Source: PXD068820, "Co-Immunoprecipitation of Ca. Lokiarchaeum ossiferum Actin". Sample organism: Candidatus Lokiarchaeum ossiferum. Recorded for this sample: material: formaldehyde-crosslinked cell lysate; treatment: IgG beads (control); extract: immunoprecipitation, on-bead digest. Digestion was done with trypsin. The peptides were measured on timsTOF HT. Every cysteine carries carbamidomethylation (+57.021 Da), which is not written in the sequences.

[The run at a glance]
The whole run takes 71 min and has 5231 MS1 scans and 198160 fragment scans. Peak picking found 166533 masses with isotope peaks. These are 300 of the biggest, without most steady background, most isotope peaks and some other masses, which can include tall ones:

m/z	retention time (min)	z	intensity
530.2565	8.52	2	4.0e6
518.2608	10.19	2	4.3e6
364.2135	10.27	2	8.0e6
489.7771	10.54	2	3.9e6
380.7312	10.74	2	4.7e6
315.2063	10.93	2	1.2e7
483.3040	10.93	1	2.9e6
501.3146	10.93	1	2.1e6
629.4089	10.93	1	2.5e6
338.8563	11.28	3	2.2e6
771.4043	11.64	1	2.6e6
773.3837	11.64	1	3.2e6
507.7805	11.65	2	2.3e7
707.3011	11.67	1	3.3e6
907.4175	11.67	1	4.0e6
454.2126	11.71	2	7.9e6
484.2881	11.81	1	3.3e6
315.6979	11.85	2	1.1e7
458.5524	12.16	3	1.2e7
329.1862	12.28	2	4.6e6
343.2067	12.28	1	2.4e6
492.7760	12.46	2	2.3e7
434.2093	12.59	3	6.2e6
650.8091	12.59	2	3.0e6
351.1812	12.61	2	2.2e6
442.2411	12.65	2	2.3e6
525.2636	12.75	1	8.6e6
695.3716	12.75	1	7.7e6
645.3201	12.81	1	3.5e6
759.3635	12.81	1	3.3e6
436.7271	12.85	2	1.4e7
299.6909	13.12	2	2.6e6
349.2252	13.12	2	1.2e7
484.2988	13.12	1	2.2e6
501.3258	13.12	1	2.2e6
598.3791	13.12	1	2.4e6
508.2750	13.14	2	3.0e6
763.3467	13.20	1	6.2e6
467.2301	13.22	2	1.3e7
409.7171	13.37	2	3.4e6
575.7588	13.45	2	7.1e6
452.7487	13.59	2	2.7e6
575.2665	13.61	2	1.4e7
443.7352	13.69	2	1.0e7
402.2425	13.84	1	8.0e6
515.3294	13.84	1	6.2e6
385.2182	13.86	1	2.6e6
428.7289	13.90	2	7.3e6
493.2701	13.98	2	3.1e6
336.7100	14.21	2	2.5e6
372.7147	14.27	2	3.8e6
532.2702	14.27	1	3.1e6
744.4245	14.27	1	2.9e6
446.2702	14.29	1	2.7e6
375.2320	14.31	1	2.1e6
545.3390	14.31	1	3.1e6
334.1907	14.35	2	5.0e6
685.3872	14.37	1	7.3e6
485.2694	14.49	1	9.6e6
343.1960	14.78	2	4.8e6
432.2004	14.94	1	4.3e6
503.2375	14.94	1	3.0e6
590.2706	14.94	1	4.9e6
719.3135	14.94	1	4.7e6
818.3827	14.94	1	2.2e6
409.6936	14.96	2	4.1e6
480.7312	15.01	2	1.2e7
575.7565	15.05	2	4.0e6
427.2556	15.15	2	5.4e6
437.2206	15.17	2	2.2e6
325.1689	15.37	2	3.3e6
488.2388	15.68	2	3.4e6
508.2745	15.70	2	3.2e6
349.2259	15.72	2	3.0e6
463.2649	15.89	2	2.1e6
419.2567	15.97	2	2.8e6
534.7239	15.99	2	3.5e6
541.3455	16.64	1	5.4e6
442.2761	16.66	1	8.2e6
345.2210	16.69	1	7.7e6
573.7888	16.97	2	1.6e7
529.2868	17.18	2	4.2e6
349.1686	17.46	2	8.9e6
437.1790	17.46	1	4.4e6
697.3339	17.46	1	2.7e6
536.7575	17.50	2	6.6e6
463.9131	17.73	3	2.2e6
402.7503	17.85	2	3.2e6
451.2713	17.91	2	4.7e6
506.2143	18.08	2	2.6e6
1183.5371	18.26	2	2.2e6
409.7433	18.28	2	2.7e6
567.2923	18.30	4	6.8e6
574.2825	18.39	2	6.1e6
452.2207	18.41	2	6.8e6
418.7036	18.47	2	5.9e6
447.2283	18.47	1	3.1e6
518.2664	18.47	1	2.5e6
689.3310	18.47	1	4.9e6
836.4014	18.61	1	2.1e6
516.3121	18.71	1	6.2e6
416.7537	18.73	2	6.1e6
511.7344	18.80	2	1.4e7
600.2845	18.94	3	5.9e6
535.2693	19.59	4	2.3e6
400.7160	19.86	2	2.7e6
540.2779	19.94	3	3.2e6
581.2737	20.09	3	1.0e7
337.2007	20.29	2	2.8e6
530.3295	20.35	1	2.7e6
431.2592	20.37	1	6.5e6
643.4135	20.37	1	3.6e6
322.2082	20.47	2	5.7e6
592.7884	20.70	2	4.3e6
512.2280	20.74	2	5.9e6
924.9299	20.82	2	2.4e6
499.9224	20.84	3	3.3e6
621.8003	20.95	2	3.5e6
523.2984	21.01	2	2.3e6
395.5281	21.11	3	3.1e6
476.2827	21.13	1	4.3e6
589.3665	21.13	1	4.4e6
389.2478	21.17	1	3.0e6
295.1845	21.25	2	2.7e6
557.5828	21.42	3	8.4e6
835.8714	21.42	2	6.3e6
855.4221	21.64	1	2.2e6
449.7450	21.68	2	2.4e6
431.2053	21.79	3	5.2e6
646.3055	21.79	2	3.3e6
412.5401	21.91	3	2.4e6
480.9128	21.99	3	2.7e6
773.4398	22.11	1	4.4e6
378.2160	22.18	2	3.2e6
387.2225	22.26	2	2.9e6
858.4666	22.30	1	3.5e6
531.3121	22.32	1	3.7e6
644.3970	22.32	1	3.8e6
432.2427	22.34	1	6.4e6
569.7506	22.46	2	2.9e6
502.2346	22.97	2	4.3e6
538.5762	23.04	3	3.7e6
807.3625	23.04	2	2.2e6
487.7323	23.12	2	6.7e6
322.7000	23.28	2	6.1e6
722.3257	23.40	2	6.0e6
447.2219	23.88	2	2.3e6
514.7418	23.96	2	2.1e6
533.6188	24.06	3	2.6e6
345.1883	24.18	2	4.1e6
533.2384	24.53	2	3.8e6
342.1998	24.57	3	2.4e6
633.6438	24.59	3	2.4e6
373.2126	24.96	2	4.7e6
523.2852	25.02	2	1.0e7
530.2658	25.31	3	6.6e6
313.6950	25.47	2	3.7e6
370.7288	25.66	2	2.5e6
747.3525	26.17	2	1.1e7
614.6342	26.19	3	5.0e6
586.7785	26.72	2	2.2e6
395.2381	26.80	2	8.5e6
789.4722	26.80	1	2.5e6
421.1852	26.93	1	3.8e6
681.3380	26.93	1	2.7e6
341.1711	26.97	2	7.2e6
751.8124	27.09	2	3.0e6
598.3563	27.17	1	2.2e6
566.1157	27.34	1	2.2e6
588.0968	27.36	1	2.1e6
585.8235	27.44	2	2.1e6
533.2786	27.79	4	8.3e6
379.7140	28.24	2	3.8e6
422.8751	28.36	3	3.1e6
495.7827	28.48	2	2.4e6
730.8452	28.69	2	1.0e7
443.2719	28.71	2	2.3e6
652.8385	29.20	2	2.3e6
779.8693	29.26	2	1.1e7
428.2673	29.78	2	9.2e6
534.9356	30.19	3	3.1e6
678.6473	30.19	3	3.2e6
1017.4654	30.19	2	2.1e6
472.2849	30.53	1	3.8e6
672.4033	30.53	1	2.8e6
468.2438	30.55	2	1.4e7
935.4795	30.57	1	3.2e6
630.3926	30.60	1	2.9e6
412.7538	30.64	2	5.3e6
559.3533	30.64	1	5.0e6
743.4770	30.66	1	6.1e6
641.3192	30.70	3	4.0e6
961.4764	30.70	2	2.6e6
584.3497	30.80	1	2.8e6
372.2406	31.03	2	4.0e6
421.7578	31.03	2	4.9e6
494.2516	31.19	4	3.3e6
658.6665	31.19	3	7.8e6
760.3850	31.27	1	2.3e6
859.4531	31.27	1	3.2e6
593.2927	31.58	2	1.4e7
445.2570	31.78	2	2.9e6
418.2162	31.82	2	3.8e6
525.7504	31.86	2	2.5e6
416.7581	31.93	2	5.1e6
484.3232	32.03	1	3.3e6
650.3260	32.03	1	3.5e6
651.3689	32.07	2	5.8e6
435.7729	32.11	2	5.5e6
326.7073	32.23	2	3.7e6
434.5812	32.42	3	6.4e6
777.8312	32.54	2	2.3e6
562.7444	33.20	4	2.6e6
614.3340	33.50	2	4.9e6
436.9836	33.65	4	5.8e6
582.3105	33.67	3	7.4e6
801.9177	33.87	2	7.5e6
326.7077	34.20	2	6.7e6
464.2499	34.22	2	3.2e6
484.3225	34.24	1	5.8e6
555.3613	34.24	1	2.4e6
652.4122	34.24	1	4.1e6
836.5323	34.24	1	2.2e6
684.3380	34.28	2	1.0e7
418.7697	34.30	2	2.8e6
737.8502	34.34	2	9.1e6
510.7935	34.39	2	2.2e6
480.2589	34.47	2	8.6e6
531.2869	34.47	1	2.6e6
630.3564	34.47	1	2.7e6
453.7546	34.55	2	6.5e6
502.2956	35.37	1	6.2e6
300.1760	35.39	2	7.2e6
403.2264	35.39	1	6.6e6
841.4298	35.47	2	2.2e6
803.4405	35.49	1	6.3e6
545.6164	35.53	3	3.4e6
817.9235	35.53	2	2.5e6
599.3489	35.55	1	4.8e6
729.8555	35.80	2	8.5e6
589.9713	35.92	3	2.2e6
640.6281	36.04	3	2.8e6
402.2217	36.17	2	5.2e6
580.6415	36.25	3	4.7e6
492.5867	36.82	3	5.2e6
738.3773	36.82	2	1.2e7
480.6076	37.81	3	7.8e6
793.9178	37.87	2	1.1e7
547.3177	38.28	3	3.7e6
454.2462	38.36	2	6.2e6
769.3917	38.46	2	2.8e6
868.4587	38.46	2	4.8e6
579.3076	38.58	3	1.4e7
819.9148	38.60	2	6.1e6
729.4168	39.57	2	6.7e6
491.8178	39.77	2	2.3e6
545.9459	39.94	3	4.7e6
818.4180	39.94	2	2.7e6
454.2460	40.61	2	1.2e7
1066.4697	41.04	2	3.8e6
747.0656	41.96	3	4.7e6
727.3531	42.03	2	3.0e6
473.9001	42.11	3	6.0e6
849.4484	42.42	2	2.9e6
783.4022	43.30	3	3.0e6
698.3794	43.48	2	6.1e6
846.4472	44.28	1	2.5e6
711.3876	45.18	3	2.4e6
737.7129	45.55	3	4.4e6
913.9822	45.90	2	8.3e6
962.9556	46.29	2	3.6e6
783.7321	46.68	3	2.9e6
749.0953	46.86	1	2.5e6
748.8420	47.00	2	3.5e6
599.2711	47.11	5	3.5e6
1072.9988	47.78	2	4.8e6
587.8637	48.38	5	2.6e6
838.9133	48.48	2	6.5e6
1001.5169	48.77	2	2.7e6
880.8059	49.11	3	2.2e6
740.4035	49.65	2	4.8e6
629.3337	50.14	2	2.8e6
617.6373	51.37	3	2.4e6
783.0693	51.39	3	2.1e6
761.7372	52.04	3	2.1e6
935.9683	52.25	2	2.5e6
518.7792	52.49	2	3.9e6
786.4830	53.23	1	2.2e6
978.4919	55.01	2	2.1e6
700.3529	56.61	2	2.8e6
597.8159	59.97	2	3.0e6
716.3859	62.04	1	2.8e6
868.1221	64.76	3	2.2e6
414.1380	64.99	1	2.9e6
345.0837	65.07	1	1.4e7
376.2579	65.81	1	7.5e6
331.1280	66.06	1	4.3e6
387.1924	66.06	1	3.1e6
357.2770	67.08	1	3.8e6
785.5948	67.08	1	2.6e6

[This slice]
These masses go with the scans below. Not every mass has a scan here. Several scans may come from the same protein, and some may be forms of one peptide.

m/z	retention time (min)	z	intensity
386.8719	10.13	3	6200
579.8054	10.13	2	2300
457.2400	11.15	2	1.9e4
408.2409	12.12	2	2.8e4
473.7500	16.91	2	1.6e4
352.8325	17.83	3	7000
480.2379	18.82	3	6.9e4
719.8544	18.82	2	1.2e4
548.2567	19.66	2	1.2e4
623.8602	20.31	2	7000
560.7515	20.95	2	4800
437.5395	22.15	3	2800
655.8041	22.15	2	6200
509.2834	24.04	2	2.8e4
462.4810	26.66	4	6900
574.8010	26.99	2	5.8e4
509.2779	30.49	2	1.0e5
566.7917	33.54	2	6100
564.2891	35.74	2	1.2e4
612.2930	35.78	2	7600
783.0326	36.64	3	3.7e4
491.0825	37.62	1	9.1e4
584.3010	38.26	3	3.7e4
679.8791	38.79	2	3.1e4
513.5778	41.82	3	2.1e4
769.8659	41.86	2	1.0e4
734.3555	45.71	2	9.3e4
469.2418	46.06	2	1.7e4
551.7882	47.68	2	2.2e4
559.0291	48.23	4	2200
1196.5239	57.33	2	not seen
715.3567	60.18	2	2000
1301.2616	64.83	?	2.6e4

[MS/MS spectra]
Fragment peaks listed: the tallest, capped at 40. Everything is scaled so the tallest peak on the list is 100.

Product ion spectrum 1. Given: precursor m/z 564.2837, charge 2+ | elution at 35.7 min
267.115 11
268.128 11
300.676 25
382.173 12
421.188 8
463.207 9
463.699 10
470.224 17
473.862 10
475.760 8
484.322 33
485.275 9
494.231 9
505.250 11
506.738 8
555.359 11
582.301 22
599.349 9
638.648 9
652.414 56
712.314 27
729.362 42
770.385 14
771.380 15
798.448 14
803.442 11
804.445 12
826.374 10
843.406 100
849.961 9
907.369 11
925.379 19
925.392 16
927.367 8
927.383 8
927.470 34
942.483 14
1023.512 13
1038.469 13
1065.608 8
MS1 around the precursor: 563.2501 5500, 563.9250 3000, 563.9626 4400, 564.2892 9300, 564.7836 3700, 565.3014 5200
Fragment assignments: {"y5": 582.301, "y6": 729.362, "y7": 843.406, "y8": 942.483, "y4-NH3": 494.231, "y7-NH3": 826.374, "b3-NH3": 268.128, "b4-NH3": 382.173}
Proposed sequence: NAVNFAQNHL [fairly high]

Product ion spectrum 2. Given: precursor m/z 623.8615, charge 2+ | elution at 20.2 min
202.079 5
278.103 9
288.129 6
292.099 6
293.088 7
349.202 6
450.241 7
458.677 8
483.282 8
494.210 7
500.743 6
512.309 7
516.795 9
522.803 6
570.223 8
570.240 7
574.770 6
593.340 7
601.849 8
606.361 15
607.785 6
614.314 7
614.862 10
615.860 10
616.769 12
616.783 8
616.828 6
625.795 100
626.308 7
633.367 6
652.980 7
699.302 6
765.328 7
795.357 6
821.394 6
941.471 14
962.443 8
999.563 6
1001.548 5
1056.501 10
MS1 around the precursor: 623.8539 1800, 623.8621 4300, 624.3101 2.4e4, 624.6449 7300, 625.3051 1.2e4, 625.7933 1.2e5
Fragment assignments: none made
Proposed sequence: unassigned

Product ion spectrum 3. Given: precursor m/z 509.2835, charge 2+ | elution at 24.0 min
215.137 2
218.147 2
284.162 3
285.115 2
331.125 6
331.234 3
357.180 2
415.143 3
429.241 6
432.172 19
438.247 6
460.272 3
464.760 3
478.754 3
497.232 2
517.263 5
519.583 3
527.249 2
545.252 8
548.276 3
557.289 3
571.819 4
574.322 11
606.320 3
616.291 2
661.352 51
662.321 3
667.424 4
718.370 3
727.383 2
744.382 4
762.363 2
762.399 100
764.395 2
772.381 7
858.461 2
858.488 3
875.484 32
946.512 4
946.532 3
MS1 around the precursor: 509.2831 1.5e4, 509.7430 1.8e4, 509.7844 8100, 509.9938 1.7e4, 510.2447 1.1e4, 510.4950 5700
Fragment assignments: {"y2": 218.147, "y3": 331.234, "y4": 460.272, "y5": 574.322, "y6": 661.352, "y7": 762.399, "y8": 875.484, "y8^2": 438.247, "y9": 946.512, "y5-NH3": 557.289, "y7-H2O": 744.382, "y8-NH3": 858.461, "y8-H2O^2": 429.241, "y9-H2O^2": 464.760, "internal SNE": 331.125, "internal TSNE": 432.172}
Proposed sequence: AALTSNEIAK [high]

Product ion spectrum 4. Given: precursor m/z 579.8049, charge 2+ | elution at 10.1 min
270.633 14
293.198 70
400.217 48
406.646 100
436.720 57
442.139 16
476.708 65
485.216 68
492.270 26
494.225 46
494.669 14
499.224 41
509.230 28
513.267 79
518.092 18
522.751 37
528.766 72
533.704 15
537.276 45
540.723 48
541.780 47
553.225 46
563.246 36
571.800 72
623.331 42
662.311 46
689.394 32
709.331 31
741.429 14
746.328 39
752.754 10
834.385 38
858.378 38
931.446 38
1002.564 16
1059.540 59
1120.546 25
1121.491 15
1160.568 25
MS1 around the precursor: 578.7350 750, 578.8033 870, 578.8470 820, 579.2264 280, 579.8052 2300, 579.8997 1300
Fragment assignments: {"y8": 931.446, "y9": 1059.540, "b4": 400.217, "b5": 537.276, "b7": 709.331}
Proposed sequence: VKGDHGDRFK [fairly high]

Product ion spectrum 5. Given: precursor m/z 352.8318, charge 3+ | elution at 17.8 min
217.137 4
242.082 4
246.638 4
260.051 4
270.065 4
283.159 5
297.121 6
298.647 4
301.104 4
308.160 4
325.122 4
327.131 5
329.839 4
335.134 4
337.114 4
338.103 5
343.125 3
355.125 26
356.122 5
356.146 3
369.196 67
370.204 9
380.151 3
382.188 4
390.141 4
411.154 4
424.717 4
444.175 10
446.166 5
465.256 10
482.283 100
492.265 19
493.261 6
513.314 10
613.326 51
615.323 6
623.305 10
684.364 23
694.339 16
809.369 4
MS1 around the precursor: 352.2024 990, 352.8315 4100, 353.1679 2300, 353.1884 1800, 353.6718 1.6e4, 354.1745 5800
Fragment assignments: {"y3": 369.196, "y4": 482.283, "y5": 613.326, "y6": 684.364, "b4": 444.175, "y4-NH3": 465.256, "b3-H2O": 355.125}
Proposed sequence: EENAMLGHR [fairly high]

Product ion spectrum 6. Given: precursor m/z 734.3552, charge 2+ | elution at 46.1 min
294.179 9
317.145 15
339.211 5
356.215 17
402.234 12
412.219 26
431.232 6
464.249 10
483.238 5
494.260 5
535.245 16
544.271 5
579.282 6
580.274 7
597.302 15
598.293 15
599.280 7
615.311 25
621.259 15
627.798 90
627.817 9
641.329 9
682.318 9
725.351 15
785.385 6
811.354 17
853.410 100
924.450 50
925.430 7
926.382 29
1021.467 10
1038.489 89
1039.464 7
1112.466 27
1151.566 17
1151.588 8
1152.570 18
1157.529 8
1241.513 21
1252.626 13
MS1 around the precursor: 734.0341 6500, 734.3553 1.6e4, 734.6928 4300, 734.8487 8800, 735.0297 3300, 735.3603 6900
Fragment assignments: {"y5": 535.245, "y6": 682.318, "y7": 811.354, "y8": 926.382, "y9": 1112.466, "y10": 1241.513, "y10^2": 621.259, "b3": 356.215}
Proposed sequence: IIEWDEFSGESR [fairly high]

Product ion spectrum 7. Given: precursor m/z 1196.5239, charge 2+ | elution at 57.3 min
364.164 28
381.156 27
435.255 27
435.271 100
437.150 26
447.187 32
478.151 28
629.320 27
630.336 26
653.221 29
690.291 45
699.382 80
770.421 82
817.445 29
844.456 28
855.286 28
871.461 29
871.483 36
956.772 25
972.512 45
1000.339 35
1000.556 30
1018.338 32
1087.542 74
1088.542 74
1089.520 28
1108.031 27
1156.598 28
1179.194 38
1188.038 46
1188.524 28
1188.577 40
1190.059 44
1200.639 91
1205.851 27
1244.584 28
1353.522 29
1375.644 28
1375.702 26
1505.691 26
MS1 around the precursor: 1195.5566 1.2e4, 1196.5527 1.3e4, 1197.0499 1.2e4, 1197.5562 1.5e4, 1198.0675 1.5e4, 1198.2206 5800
Fragment assignments: {"y3": 435.271, "y5": 699.382, "y6": 770.421, "y7": 871.461, "y8": 972.512, "y9": 1087.542, "y10": 1200.639, "b3": 437.150, "b5": 653.221, "b7": 855.286, "b8": 1018.338, "b8-H2O": 1000.339, "y9 M+1": 1088.542}
Proposed sequence: EFCTDDSYSSIDTTATYLFR [high]

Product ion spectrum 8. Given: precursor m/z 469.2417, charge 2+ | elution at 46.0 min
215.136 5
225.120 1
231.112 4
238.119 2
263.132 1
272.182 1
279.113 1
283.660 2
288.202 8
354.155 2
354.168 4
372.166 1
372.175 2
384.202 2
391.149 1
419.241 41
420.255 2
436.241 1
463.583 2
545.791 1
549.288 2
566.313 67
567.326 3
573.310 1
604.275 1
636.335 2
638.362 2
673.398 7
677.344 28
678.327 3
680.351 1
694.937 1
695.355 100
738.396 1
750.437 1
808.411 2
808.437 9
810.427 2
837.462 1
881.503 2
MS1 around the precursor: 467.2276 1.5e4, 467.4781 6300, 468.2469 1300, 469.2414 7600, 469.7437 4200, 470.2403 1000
Fragment assignments: {"y2": 288.202, "y3": 419.241, "y4": 566.313, "y4^2": 283.660, "y5": 695.355, "y6": 808.437, "b3": 372.175, "y4-NH3": 549.288, "y5-H2O": 677.344, "y5-NH3": 678.327, "b2-H2O": 225.120, "b3-H2O": 354.168, "a2": 215.136, "internal FM": 279.113}
Proposed sequence: ELEFMIR [high]

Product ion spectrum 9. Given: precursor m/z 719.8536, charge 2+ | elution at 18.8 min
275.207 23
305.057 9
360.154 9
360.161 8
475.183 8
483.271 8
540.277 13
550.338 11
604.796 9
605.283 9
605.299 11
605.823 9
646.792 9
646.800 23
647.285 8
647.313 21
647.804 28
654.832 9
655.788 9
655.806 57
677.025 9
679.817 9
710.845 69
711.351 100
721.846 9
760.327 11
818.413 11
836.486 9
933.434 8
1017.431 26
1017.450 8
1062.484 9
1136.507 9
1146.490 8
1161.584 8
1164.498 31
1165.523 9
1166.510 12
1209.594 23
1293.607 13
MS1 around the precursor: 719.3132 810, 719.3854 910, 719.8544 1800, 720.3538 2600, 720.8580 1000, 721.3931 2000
Fragment assignments: {"y2": 275.207, "y5": 550.338, "y9^2": 540.277, "y10^2": 604.796, "b3": 360.161, "b4": 475.183, "b6": 760.327, "b9": 1017.431, "b10": 1164.498, "b11^2": 646.800, "b10-H2O": 1146.490, "a10": 1136.507, "precursor-H2O^2": 710.845, "precursor-NH3^2": 711.351, "y10^2 M+1": 605.299}
Proposed sequence: MVEDEREGAFKK [high]

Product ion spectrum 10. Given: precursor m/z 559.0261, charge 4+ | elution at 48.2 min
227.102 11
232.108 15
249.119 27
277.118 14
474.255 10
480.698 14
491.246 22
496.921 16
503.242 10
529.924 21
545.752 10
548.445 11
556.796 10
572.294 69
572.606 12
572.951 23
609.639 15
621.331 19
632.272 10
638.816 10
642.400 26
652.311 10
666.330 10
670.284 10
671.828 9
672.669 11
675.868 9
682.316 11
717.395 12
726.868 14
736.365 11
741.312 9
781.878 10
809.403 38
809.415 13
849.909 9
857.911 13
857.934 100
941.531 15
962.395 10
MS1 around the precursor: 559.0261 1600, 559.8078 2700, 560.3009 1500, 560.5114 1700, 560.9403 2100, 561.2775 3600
Fragment assignments: {"y5": 642.400, "y8": 941.531, "y10^2": 621.331, "y13^2": 809.403, "y14^2": 857.934, "y14^3": 572.294, "y12-H2O^2": 726.868, "internal EP": 227.102, "internal EF": 277.118}
Proposed sequence: LEFEPFDNYHGELPEIRK [fairly high]

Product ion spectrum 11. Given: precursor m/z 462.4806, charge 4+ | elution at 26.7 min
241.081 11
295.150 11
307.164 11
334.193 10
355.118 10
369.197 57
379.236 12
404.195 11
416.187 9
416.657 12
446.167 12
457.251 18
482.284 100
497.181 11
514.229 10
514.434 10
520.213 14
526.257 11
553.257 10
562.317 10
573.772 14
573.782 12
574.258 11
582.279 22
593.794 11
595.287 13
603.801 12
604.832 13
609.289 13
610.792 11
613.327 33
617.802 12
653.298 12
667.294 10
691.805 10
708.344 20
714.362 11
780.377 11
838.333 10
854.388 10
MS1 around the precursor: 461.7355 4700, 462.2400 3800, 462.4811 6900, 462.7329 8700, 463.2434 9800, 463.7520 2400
Against scan 5, this peptide measures about 790.42 Da heavier. Recurring here: scan 5's y3, y4 and y5.
Fragment assignments: {"y3": 369.197, "y4": 482.284, "y5": 613.327, "y5^2": 307.164, "b9^2": 582.279, "b10^2": 617.802, "y2-NH3": 295.150, "b9-NH3^2": 573.772, "b10-NH3^2": 609.289, "internal ENAM": 446.167}
Proposed sequence: KYEELKEENAMLGHR [fairly high]

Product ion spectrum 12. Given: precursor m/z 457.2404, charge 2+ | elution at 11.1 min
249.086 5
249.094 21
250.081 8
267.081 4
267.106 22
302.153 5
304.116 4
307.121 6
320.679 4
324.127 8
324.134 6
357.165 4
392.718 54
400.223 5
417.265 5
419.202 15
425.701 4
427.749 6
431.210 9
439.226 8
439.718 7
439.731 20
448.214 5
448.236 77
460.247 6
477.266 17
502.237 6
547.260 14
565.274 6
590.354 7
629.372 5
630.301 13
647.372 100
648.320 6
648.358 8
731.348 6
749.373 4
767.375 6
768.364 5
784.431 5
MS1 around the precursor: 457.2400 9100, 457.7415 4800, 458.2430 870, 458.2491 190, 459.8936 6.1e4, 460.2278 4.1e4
Fragment assignments: {"y4": 477.266, "y5": 590.354, "y6": 647.372, "y7": 784.431, "y7^2": 392.718, "b2": 267.106, "b3": 324.127, "b5": 565.274, "b7": 767.375, "y4-NH3": 460.247, "y6-H2O": 629.372, "b2-H2O": 249.094, "b4-H2O": 419.202, "b5-H2O": 547.260, "b6-H2O": 648.320, "precursor-H2O^2": 448.236}
Proposed sequence: EHGLQTTK [high]

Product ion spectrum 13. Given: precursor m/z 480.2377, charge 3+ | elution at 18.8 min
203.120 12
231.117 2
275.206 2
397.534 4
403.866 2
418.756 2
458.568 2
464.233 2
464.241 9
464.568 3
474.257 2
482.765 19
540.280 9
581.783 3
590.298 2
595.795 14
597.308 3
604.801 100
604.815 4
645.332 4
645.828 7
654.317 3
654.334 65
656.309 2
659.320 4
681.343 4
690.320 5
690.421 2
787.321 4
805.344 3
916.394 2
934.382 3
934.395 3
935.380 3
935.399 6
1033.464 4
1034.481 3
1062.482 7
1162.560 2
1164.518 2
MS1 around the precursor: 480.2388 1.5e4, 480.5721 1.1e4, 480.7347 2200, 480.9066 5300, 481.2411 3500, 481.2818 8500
Same neutral mass as scan 9, at another charge and at about the same time. Recurring here: scan 9's y2, y9^2 and y10^2.
Fragment assignments: {"y2": 275.206, "y8^2": 482.765, "y9^2": 540.280, "y10^2": 604.801, "y11^2": 654.334, "b2": 231.117, "y8-NH3^2": 474.257, "y10-H2O^2": 595.795, "y11-H2O^2": 645.332, "y11-NH3^2": 645.828, "a2": 203.120}
Proposed sequence: MVEDEREGAFKK [fairly high]

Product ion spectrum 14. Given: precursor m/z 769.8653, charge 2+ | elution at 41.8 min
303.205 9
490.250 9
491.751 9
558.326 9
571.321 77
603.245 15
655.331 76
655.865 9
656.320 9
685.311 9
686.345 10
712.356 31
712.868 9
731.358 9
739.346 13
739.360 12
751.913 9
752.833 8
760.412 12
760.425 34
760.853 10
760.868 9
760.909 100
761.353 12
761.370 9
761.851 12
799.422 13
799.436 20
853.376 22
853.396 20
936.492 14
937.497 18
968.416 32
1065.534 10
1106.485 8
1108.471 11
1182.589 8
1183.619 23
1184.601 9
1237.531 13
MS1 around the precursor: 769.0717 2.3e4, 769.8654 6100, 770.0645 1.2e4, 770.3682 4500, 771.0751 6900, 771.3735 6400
Fragment assignments: {"y3": 303.205, "y6": 571.321, "y7": 686.345, "y8": 799.436, "y9": 936.492, "y10": 1065.534, "y12^2": 655.331, "y13^2": 712.356, "b5": 603.245, "b7": 853.376, "b8": 968.416, "precursor-H2O^2": 760.853, "precursor-NH3^2": 761.353, "internal PFEHLD": 739.346, "precursor-NH3^2 M+1": 761.851}
Proposed sequence: DNPFEHLDPNGVGK [high]

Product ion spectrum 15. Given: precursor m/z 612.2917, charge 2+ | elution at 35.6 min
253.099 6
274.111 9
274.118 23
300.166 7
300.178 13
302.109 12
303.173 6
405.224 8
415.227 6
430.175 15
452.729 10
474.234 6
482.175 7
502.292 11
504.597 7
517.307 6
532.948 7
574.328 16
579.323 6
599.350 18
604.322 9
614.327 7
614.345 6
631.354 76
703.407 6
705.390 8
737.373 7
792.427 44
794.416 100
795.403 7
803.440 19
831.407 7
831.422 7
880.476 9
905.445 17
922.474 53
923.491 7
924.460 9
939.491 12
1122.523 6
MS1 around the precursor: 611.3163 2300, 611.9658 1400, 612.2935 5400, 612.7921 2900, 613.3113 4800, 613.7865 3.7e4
Fragment assignments: {"y2": 303.173, "y4": 517.307, "y5": 574.328, "y6": 631.354, "y7": 794.416, "y8": 922.474, "b2": 302.109, "b3": 430.175, "y6-NH3": 614.327, "y8-NH3": 905.445, "y8-H2O^2": 452.729, "a2": 274.118}
Proposed sequence: DWQYGGITQR [high]

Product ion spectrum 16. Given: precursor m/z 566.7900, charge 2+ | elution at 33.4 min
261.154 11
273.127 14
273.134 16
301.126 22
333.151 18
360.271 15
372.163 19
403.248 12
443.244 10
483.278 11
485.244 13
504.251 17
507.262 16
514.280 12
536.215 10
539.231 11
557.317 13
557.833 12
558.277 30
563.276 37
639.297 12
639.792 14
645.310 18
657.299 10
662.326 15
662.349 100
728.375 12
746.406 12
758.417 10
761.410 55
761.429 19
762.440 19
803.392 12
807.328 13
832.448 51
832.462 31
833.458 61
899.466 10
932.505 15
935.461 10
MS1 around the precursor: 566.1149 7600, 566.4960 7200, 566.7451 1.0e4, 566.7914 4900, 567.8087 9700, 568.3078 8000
Fragment assignments: {"y5": 563.276, "y6": 662.349, "y7": 761.410, "y8": 832.448, "b2": 301.126, "b3": 372.163, "b7": 728.375, "y6-NH3": 645.310, "a2": 273.134, "precursor-NH3^2": 558.277}
Proposed sequence: NWAVVGTETR [high]

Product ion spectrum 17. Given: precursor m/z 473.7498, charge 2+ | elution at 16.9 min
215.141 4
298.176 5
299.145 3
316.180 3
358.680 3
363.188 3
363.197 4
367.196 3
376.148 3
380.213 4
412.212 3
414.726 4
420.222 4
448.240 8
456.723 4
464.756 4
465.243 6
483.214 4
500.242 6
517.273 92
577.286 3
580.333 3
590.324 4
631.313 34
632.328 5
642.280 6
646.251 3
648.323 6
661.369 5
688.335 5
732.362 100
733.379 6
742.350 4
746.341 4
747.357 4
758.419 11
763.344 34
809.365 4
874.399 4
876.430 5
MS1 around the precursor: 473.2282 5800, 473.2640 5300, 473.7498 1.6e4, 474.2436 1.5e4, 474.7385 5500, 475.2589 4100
Fragment assignments: {"y3": 363.197, "y4": 420.222, "y5": 517.273, "y6": 631.313, "y7": 732.362, "b2": 215.141, "y5-NH3": 500.242, "b3-H2O": 298.176, "b4-H2O": 412.212, "precursor-NH3^2": 465.243}
Proposed sequence: TLTNPGTSR [high]

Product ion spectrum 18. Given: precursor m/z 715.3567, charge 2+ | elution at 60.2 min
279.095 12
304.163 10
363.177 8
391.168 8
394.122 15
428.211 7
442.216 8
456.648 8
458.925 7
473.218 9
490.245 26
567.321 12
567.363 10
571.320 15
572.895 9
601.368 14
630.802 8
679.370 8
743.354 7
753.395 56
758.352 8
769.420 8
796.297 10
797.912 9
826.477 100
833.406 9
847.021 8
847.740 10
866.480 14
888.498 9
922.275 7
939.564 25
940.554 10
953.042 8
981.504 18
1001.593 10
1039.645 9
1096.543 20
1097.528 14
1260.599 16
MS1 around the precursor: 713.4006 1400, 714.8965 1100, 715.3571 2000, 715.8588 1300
Fragment assignments: {"y5": 567.321, "y6": 753.395, "y7": 866.480, "y8": 981.504, "y9": 1096.543}
Proposed sequence: GLYDDIWSFSVK [fairly high]

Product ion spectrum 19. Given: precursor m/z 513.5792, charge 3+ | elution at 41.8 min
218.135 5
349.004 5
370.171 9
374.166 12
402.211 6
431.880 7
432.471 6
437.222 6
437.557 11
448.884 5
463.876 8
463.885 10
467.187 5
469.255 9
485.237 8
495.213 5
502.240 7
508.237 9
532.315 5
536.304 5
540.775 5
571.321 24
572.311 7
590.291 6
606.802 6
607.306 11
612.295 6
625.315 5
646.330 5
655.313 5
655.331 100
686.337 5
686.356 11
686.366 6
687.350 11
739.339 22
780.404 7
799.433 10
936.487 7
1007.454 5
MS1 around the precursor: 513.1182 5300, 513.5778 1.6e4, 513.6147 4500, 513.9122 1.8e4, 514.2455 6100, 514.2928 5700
The same neutral mass as scan 14, at another charge and at about the same time. The peaks in common include scan 14's y6, y7, y8, y9 and y12^2.
Fragment assignments: {"y6": 571.321, "y7": 686.356, "y8": 799.433, "y9": 936.487, "y11^2": 606.802, "y12^2": 655.331, "y12^3": 437.222, "y12-H2O^2": 646.330, "internal PFEHLD": 739.339}
Proposed sequence: DNPFEHLDPNGVGK [fairly high]

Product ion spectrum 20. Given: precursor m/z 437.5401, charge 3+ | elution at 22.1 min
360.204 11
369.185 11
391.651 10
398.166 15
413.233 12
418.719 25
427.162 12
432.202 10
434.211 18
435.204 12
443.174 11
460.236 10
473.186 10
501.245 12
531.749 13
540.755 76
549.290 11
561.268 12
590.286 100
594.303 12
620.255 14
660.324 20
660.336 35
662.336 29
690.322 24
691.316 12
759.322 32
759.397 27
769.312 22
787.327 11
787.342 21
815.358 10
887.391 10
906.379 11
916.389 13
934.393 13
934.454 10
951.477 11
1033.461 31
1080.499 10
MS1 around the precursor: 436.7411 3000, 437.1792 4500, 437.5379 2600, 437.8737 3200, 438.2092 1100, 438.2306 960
Compared with scan 13, this peptide measures about 128.09 Da lighter. Shifted by that mass, divided by the ion's charge: scan 13's y8^2 to 418.719 (y7^2 here), y10^2 to 540.755 (y9^2 here), y11^2 to 590.286 (y10^2 here).
Fragment assignments: {"y7^2": 418.719, "y9": 1080.499, "y9^2": 540.755, "y10^2": 590.286, "y9-H2O^2": 531.749, "internal VEDE": 473.186}
Proposed sequence: MVEDEREGAFK [fairly high]

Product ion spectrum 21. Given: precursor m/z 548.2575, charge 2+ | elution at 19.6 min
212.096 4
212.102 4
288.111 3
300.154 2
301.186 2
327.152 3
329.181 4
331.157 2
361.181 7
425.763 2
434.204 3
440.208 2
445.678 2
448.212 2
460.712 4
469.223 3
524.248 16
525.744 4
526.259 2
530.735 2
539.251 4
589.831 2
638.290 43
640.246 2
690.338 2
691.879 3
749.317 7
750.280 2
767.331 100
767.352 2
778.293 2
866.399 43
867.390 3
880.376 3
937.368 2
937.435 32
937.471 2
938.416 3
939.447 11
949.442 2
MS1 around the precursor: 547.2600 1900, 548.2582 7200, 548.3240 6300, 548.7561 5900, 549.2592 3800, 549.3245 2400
Fragment assignments: {"y3": 361.181, "y4": 524.248, "y5": 638.290, "y6": 767.331, "y7": 866.399, "y8": 937.435, "y8^2": 469.223, "b4": 329.181, "y6-H2O": 749.317, "y8-NH3^2": 460.712, "b3-H2O": 212.102, "b5-H2O": 440.208, "a4": 301.186, "precursor-H2O^2": 539.251, "internal AVE": 300.154}
Proposed sequence: GTAVENYDAR [high]

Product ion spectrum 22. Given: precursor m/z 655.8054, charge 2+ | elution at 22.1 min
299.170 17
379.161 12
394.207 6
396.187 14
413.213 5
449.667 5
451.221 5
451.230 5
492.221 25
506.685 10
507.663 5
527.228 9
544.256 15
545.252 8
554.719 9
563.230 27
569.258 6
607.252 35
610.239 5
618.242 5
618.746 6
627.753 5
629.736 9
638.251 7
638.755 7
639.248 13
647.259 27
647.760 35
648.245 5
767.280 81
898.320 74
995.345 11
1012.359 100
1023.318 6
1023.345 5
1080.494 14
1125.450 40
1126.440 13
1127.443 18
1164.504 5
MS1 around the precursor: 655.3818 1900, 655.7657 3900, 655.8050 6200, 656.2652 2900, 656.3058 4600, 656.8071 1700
Fragment assignments: {"y9": 1080.494, "b10": 1164.504}
Proposed sequence: MVEDEREGAFK [low]
Probably co-isolated: GQLNMCDGCGAK [z=2] - b3 299.170, b4 413.213, y5 492.221, b5 544.256, y6 607.252, y7 767.280, y8 898.320, y9 1012.359, y10 1125.450

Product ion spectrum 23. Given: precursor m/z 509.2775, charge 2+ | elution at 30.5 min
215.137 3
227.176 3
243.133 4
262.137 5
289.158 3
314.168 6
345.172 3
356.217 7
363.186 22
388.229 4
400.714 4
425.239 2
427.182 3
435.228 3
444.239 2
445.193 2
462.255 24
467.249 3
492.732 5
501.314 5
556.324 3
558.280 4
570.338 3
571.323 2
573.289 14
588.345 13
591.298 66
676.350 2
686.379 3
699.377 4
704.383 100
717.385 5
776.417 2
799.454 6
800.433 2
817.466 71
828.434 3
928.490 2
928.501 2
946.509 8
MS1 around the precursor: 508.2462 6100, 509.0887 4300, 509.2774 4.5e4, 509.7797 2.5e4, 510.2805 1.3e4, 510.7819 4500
Fragment assignments: {"y2": 262.137, "y3": 363.186, "y4": 462.255, "y5": 591.298, "y6": 704.383, "y7": 817.466, "y8": 946.509, "b3": 314.168, "y3-H2O": 345.172, "y4-H2O": 444.239, "y5-H2O": 573.289, "y6-H2O": 686.379, "y7-H2O": 799.454, "y7-NH3": 800.433, "y8-H2O": 928.501, "internal EI-CO": 215.137, "internal II": 227.176, "internal EI": 243.133, "internal EII": 356.217, "internal EVTD": 445.193}
Proposed sequence: AEIIEVTDK [high]

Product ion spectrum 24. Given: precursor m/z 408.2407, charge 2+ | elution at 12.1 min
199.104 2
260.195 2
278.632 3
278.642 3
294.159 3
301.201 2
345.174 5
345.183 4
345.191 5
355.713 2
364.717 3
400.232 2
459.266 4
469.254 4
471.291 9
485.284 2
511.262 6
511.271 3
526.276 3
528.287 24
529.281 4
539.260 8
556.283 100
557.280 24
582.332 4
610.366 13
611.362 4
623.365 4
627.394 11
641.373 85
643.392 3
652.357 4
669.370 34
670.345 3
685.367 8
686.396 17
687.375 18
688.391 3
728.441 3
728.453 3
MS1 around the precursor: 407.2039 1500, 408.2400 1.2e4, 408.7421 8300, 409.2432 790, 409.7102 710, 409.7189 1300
Fragment assignments: {"y2": 260.195, "y4": 471.291, "y5": 627.394, "y6": 728.441, "y6^2": 364.717, "b3": 345.191, "b5": 556.283, "b5^2": 278.642, "b6": 669.370, "y5-NH3": 610.366, "y6-H2O^2": 355.713, "b5-NH3": 539.260, "a5": 528.287, "a6": 641.373, "internal TRPN": 469.254}
Proposed sequence: STRPNLK [high]

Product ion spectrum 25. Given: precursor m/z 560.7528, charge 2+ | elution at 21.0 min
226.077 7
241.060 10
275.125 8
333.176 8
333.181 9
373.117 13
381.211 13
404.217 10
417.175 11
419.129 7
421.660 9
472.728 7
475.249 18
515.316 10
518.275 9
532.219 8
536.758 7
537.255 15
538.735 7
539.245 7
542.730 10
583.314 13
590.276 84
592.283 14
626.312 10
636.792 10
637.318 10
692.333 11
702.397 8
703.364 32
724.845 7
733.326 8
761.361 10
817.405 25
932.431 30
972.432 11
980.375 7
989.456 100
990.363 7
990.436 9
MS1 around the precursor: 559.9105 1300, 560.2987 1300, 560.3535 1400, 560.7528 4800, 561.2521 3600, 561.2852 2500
Fragment assignments: {"y3": 333.176, "y4": 404.217, "y5": 475.249, "y6": 590.276, "y7": 703.364, "y8": 817.405, "y9": 932.431, "y10": 989.456, "y10-NH3": 972.432}
Proposed sequence: MGDNIDAAGEK [high]

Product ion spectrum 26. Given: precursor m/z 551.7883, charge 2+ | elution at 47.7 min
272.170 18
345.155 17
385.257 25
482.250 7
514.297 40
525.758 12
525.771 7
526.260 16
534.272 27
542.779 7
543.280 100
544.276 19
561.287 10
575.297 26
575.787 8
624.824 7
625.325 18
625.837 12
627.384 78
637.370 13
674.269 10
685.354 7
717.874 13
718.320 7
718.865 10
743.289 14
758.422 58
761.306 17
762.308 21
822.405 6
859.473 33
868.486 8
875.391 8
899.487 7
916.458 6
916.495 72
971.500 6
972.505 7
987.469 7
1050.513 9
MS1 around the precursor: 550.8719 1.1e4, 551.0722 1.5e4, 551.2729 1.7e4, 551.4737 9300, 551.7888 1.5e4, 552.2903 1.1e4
Fragment assignments: {"y2": 272.170, "y3": 385.257, "y4": 514.297, "y5": 627.384, "y6": 758.422, "y7": 859.473, "y8": 916.495, "b3": 345.155, "b6": 718.320, "precursor-H2O^2": 542.779, "precursor-NH3^2": 543.280}
Proposed sequence: WGTMIEIPR [high]

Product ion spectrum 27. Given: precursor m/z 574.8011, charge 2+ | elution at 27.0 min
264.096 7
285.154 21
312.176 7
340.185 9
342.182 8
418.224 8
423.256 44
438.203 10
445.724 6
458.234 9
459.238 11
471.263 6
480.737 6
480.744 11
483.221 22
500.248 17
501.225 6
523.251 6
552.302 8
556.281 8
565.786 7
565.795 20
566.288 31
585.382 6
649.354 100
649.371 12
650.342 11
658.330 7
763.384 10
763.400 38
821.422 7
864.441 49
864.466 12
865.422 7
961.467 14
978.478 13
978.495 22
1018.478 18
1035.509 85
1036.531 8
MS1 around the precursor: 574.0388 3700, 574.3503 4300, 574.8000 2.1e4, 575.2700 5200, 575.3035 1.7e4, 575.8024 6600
Fragment assignments: {"y3": 423.256, "y4": 552.302, "y5": 649.354, "y6": 763.400, "y7": 864.441, "y8": 978.495, "y9": 1035.509, "b3": 285.154, "b5": 500.248, "y8-NH3": 961.467, "y8-H2O^2": 480.744, "y9-NH3": 1018.478, "b5-NH3": 483.221, "b8-H2O": 821.422, "precursor-H2O^2": 565.795, "precursor-NH3^2": 566.288, "internal PEI": 340.185}
Proposed sequence: LGNTNPEIYK [high]

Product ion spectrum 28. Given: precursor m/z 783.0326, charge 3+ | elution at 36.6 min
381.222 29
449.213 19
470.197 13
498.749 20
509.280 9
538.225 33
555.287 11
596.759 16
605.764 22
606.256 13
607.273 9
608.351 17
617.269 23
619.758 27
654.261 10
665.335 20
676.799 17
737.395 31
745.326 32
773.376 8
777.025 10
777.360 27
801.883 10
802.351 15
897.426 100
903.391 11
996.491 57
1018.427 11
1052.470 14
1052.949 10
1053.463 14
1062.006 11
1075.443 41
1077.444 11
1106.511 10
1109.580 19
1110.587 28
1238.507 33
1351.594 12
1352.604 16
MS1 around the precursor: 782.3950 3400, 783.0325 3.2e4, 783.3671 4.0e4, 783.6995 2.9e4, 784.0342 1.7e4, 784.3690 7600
Fragment assignments: none made
Proposed sequence: none found

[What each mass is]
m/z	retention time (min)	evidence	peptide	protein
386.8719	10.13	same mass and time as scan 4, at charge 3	VKGDHGDRFK	pyruvate, phosphate dikinase (A0ABY6HRP1)
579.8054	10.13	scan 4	VKGDHGDRFK	pyruvate, phosphate dikinase (A0ABY6HRP1)
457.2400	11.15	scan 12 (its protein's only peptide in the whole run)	EHGLQTTK	GTP-binding protein (A0ABY6I1S8) (rests on one peptide)
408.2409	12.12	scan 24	STRPNLK	pyruvate, phosphate dikinase (A0ABY6HRP1)
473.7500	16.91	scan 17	TLTNPGTSR	PA14 domain-containing protein (A0ABY6HP10)
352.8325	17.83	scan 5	EENAMLGHR	pyruvate, phosphate dikinase (A0ABY6HRP1)
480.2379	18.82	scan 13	MVEDEREGAFKK	Metallo-beta-lactamase domain-containing protein (A0ABY6HPD5)
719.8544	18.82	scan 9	MVEDEREGAFKK	Metallo-beta-lactamase domain-containing protein (A0ABY6HPD5)
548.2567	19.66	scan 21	GTAVENYDAR	PA14 domain-containing protein (A0ABY6HP10)
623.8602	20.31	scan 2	unknown	-
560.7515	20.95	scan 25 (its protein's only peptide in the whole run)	MGDNIDAAGEK	Uncharacterized protein (A0ABY6HX40) (rests on one peptide)
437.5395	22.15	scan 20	MVEDEREGAFK	Metallo-beta-lactamase domain-containing protein (A0ABY6HPD5)
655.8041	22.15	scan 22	MVEDEREGAFK (uncertain)	Metallo-beta-lactamase domain-containing protein (A0ABY6HPD5), if the peptide is right
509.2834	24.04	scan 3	AALTSNEIAK	pyruvate, phosphate dikinase (A0ABY6HRP1)
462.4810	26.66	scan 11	KYEELKEENAMLGHR	pyruvate, phosphate dikinase (A0ABY6HRP1)
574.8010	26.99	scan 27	LGNTNPEIYK	pyruvate, phosphate dikinase (A0ABY6HRP1)
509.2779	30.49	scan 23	AEIIEVTDK	Metallo-beta-lactamase domain-containing protein (A0ABY6HPD5)
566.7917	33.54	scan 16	NWAVVGTETR	PA14 domain-containing protein (A0ABY6HP10)
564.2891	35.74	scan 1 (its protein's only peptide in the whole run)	NAVNFAQNHL	Phosphoribosylformylglycinamidine synthase subunit PurQ (A0ABY6HXM4) (rests on one peptide)
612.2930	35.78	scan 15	DWQYGGITQR	PA14 domain-containing protein (A0ABY6HP10)
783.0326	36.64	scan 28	unknown	-
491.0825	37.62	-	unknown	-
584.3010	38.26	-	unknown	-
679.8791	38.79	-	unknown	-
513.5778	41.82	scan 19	DNPFEHLDPNGVGK	pyruvate, phosphate dikinase (A0ABY6HRP1)
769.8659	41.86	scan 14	DNPFEHLDPNGVGK	pyruvate, phosphate dikinase (A0ABY6HRP1)
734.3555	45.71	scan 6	IIEWDEFSGESR	PA14 domain-containing protein (A0ABY6HP10)
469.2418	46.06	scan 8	ELEFMIR	pyruvate, phosphate dikinase (A0ABY6HRP1)
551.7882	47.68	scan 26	WGTMIEIPR	pyruvate, phosphate dikinase (A0ABY6HRP1)
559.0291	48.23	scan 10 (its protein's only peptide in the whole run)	LEFEPFDNYHGELPEIRK	Solute-binding protein family 5 domain-containing protein (A0ABY6HLW6) (rests on one peptide)
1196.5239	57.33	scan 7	EFCTDDSYSSIDTTATYLFR	PA14 domain-containing protein (A0ABY6HP10)
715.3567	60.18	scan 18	GLYDDIWSFSVK	PA14 domain-containing protein (A0ABY6HP10)
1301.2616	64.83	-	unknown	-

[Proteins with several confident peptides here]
- Scans 3, 4, 5, 8, 11, 14, 19, 24, 26 and 27: 9 peptides of pyruvate, phosphate dikinase (NEF87_001511, A0ABY6HRP1). These scans cover residues 645-676, 680-689, 752-770, 813-826 and 837-843 of its 894 residues.
- Scans 6, 7, 15, 16, 17, 18 and 21: 7 peptides of PA14 domain-containing protein (NEF87_001534, A0ABY6HP10). These scans cover residues 367-376, 643-654, 761-769, 775-784, 888-907, 998-1007 and 1050-1061 of its 2005 residues.
- Scans 9, 13, 20 and 23: 3 peptides of Metallo-beta-lactamase domain-containing protein (NEF87_001675, A0ABY6HPD5). These scans cover residues 6-14 and 100-111 of its 312 residues. Scan 22 may belong here too.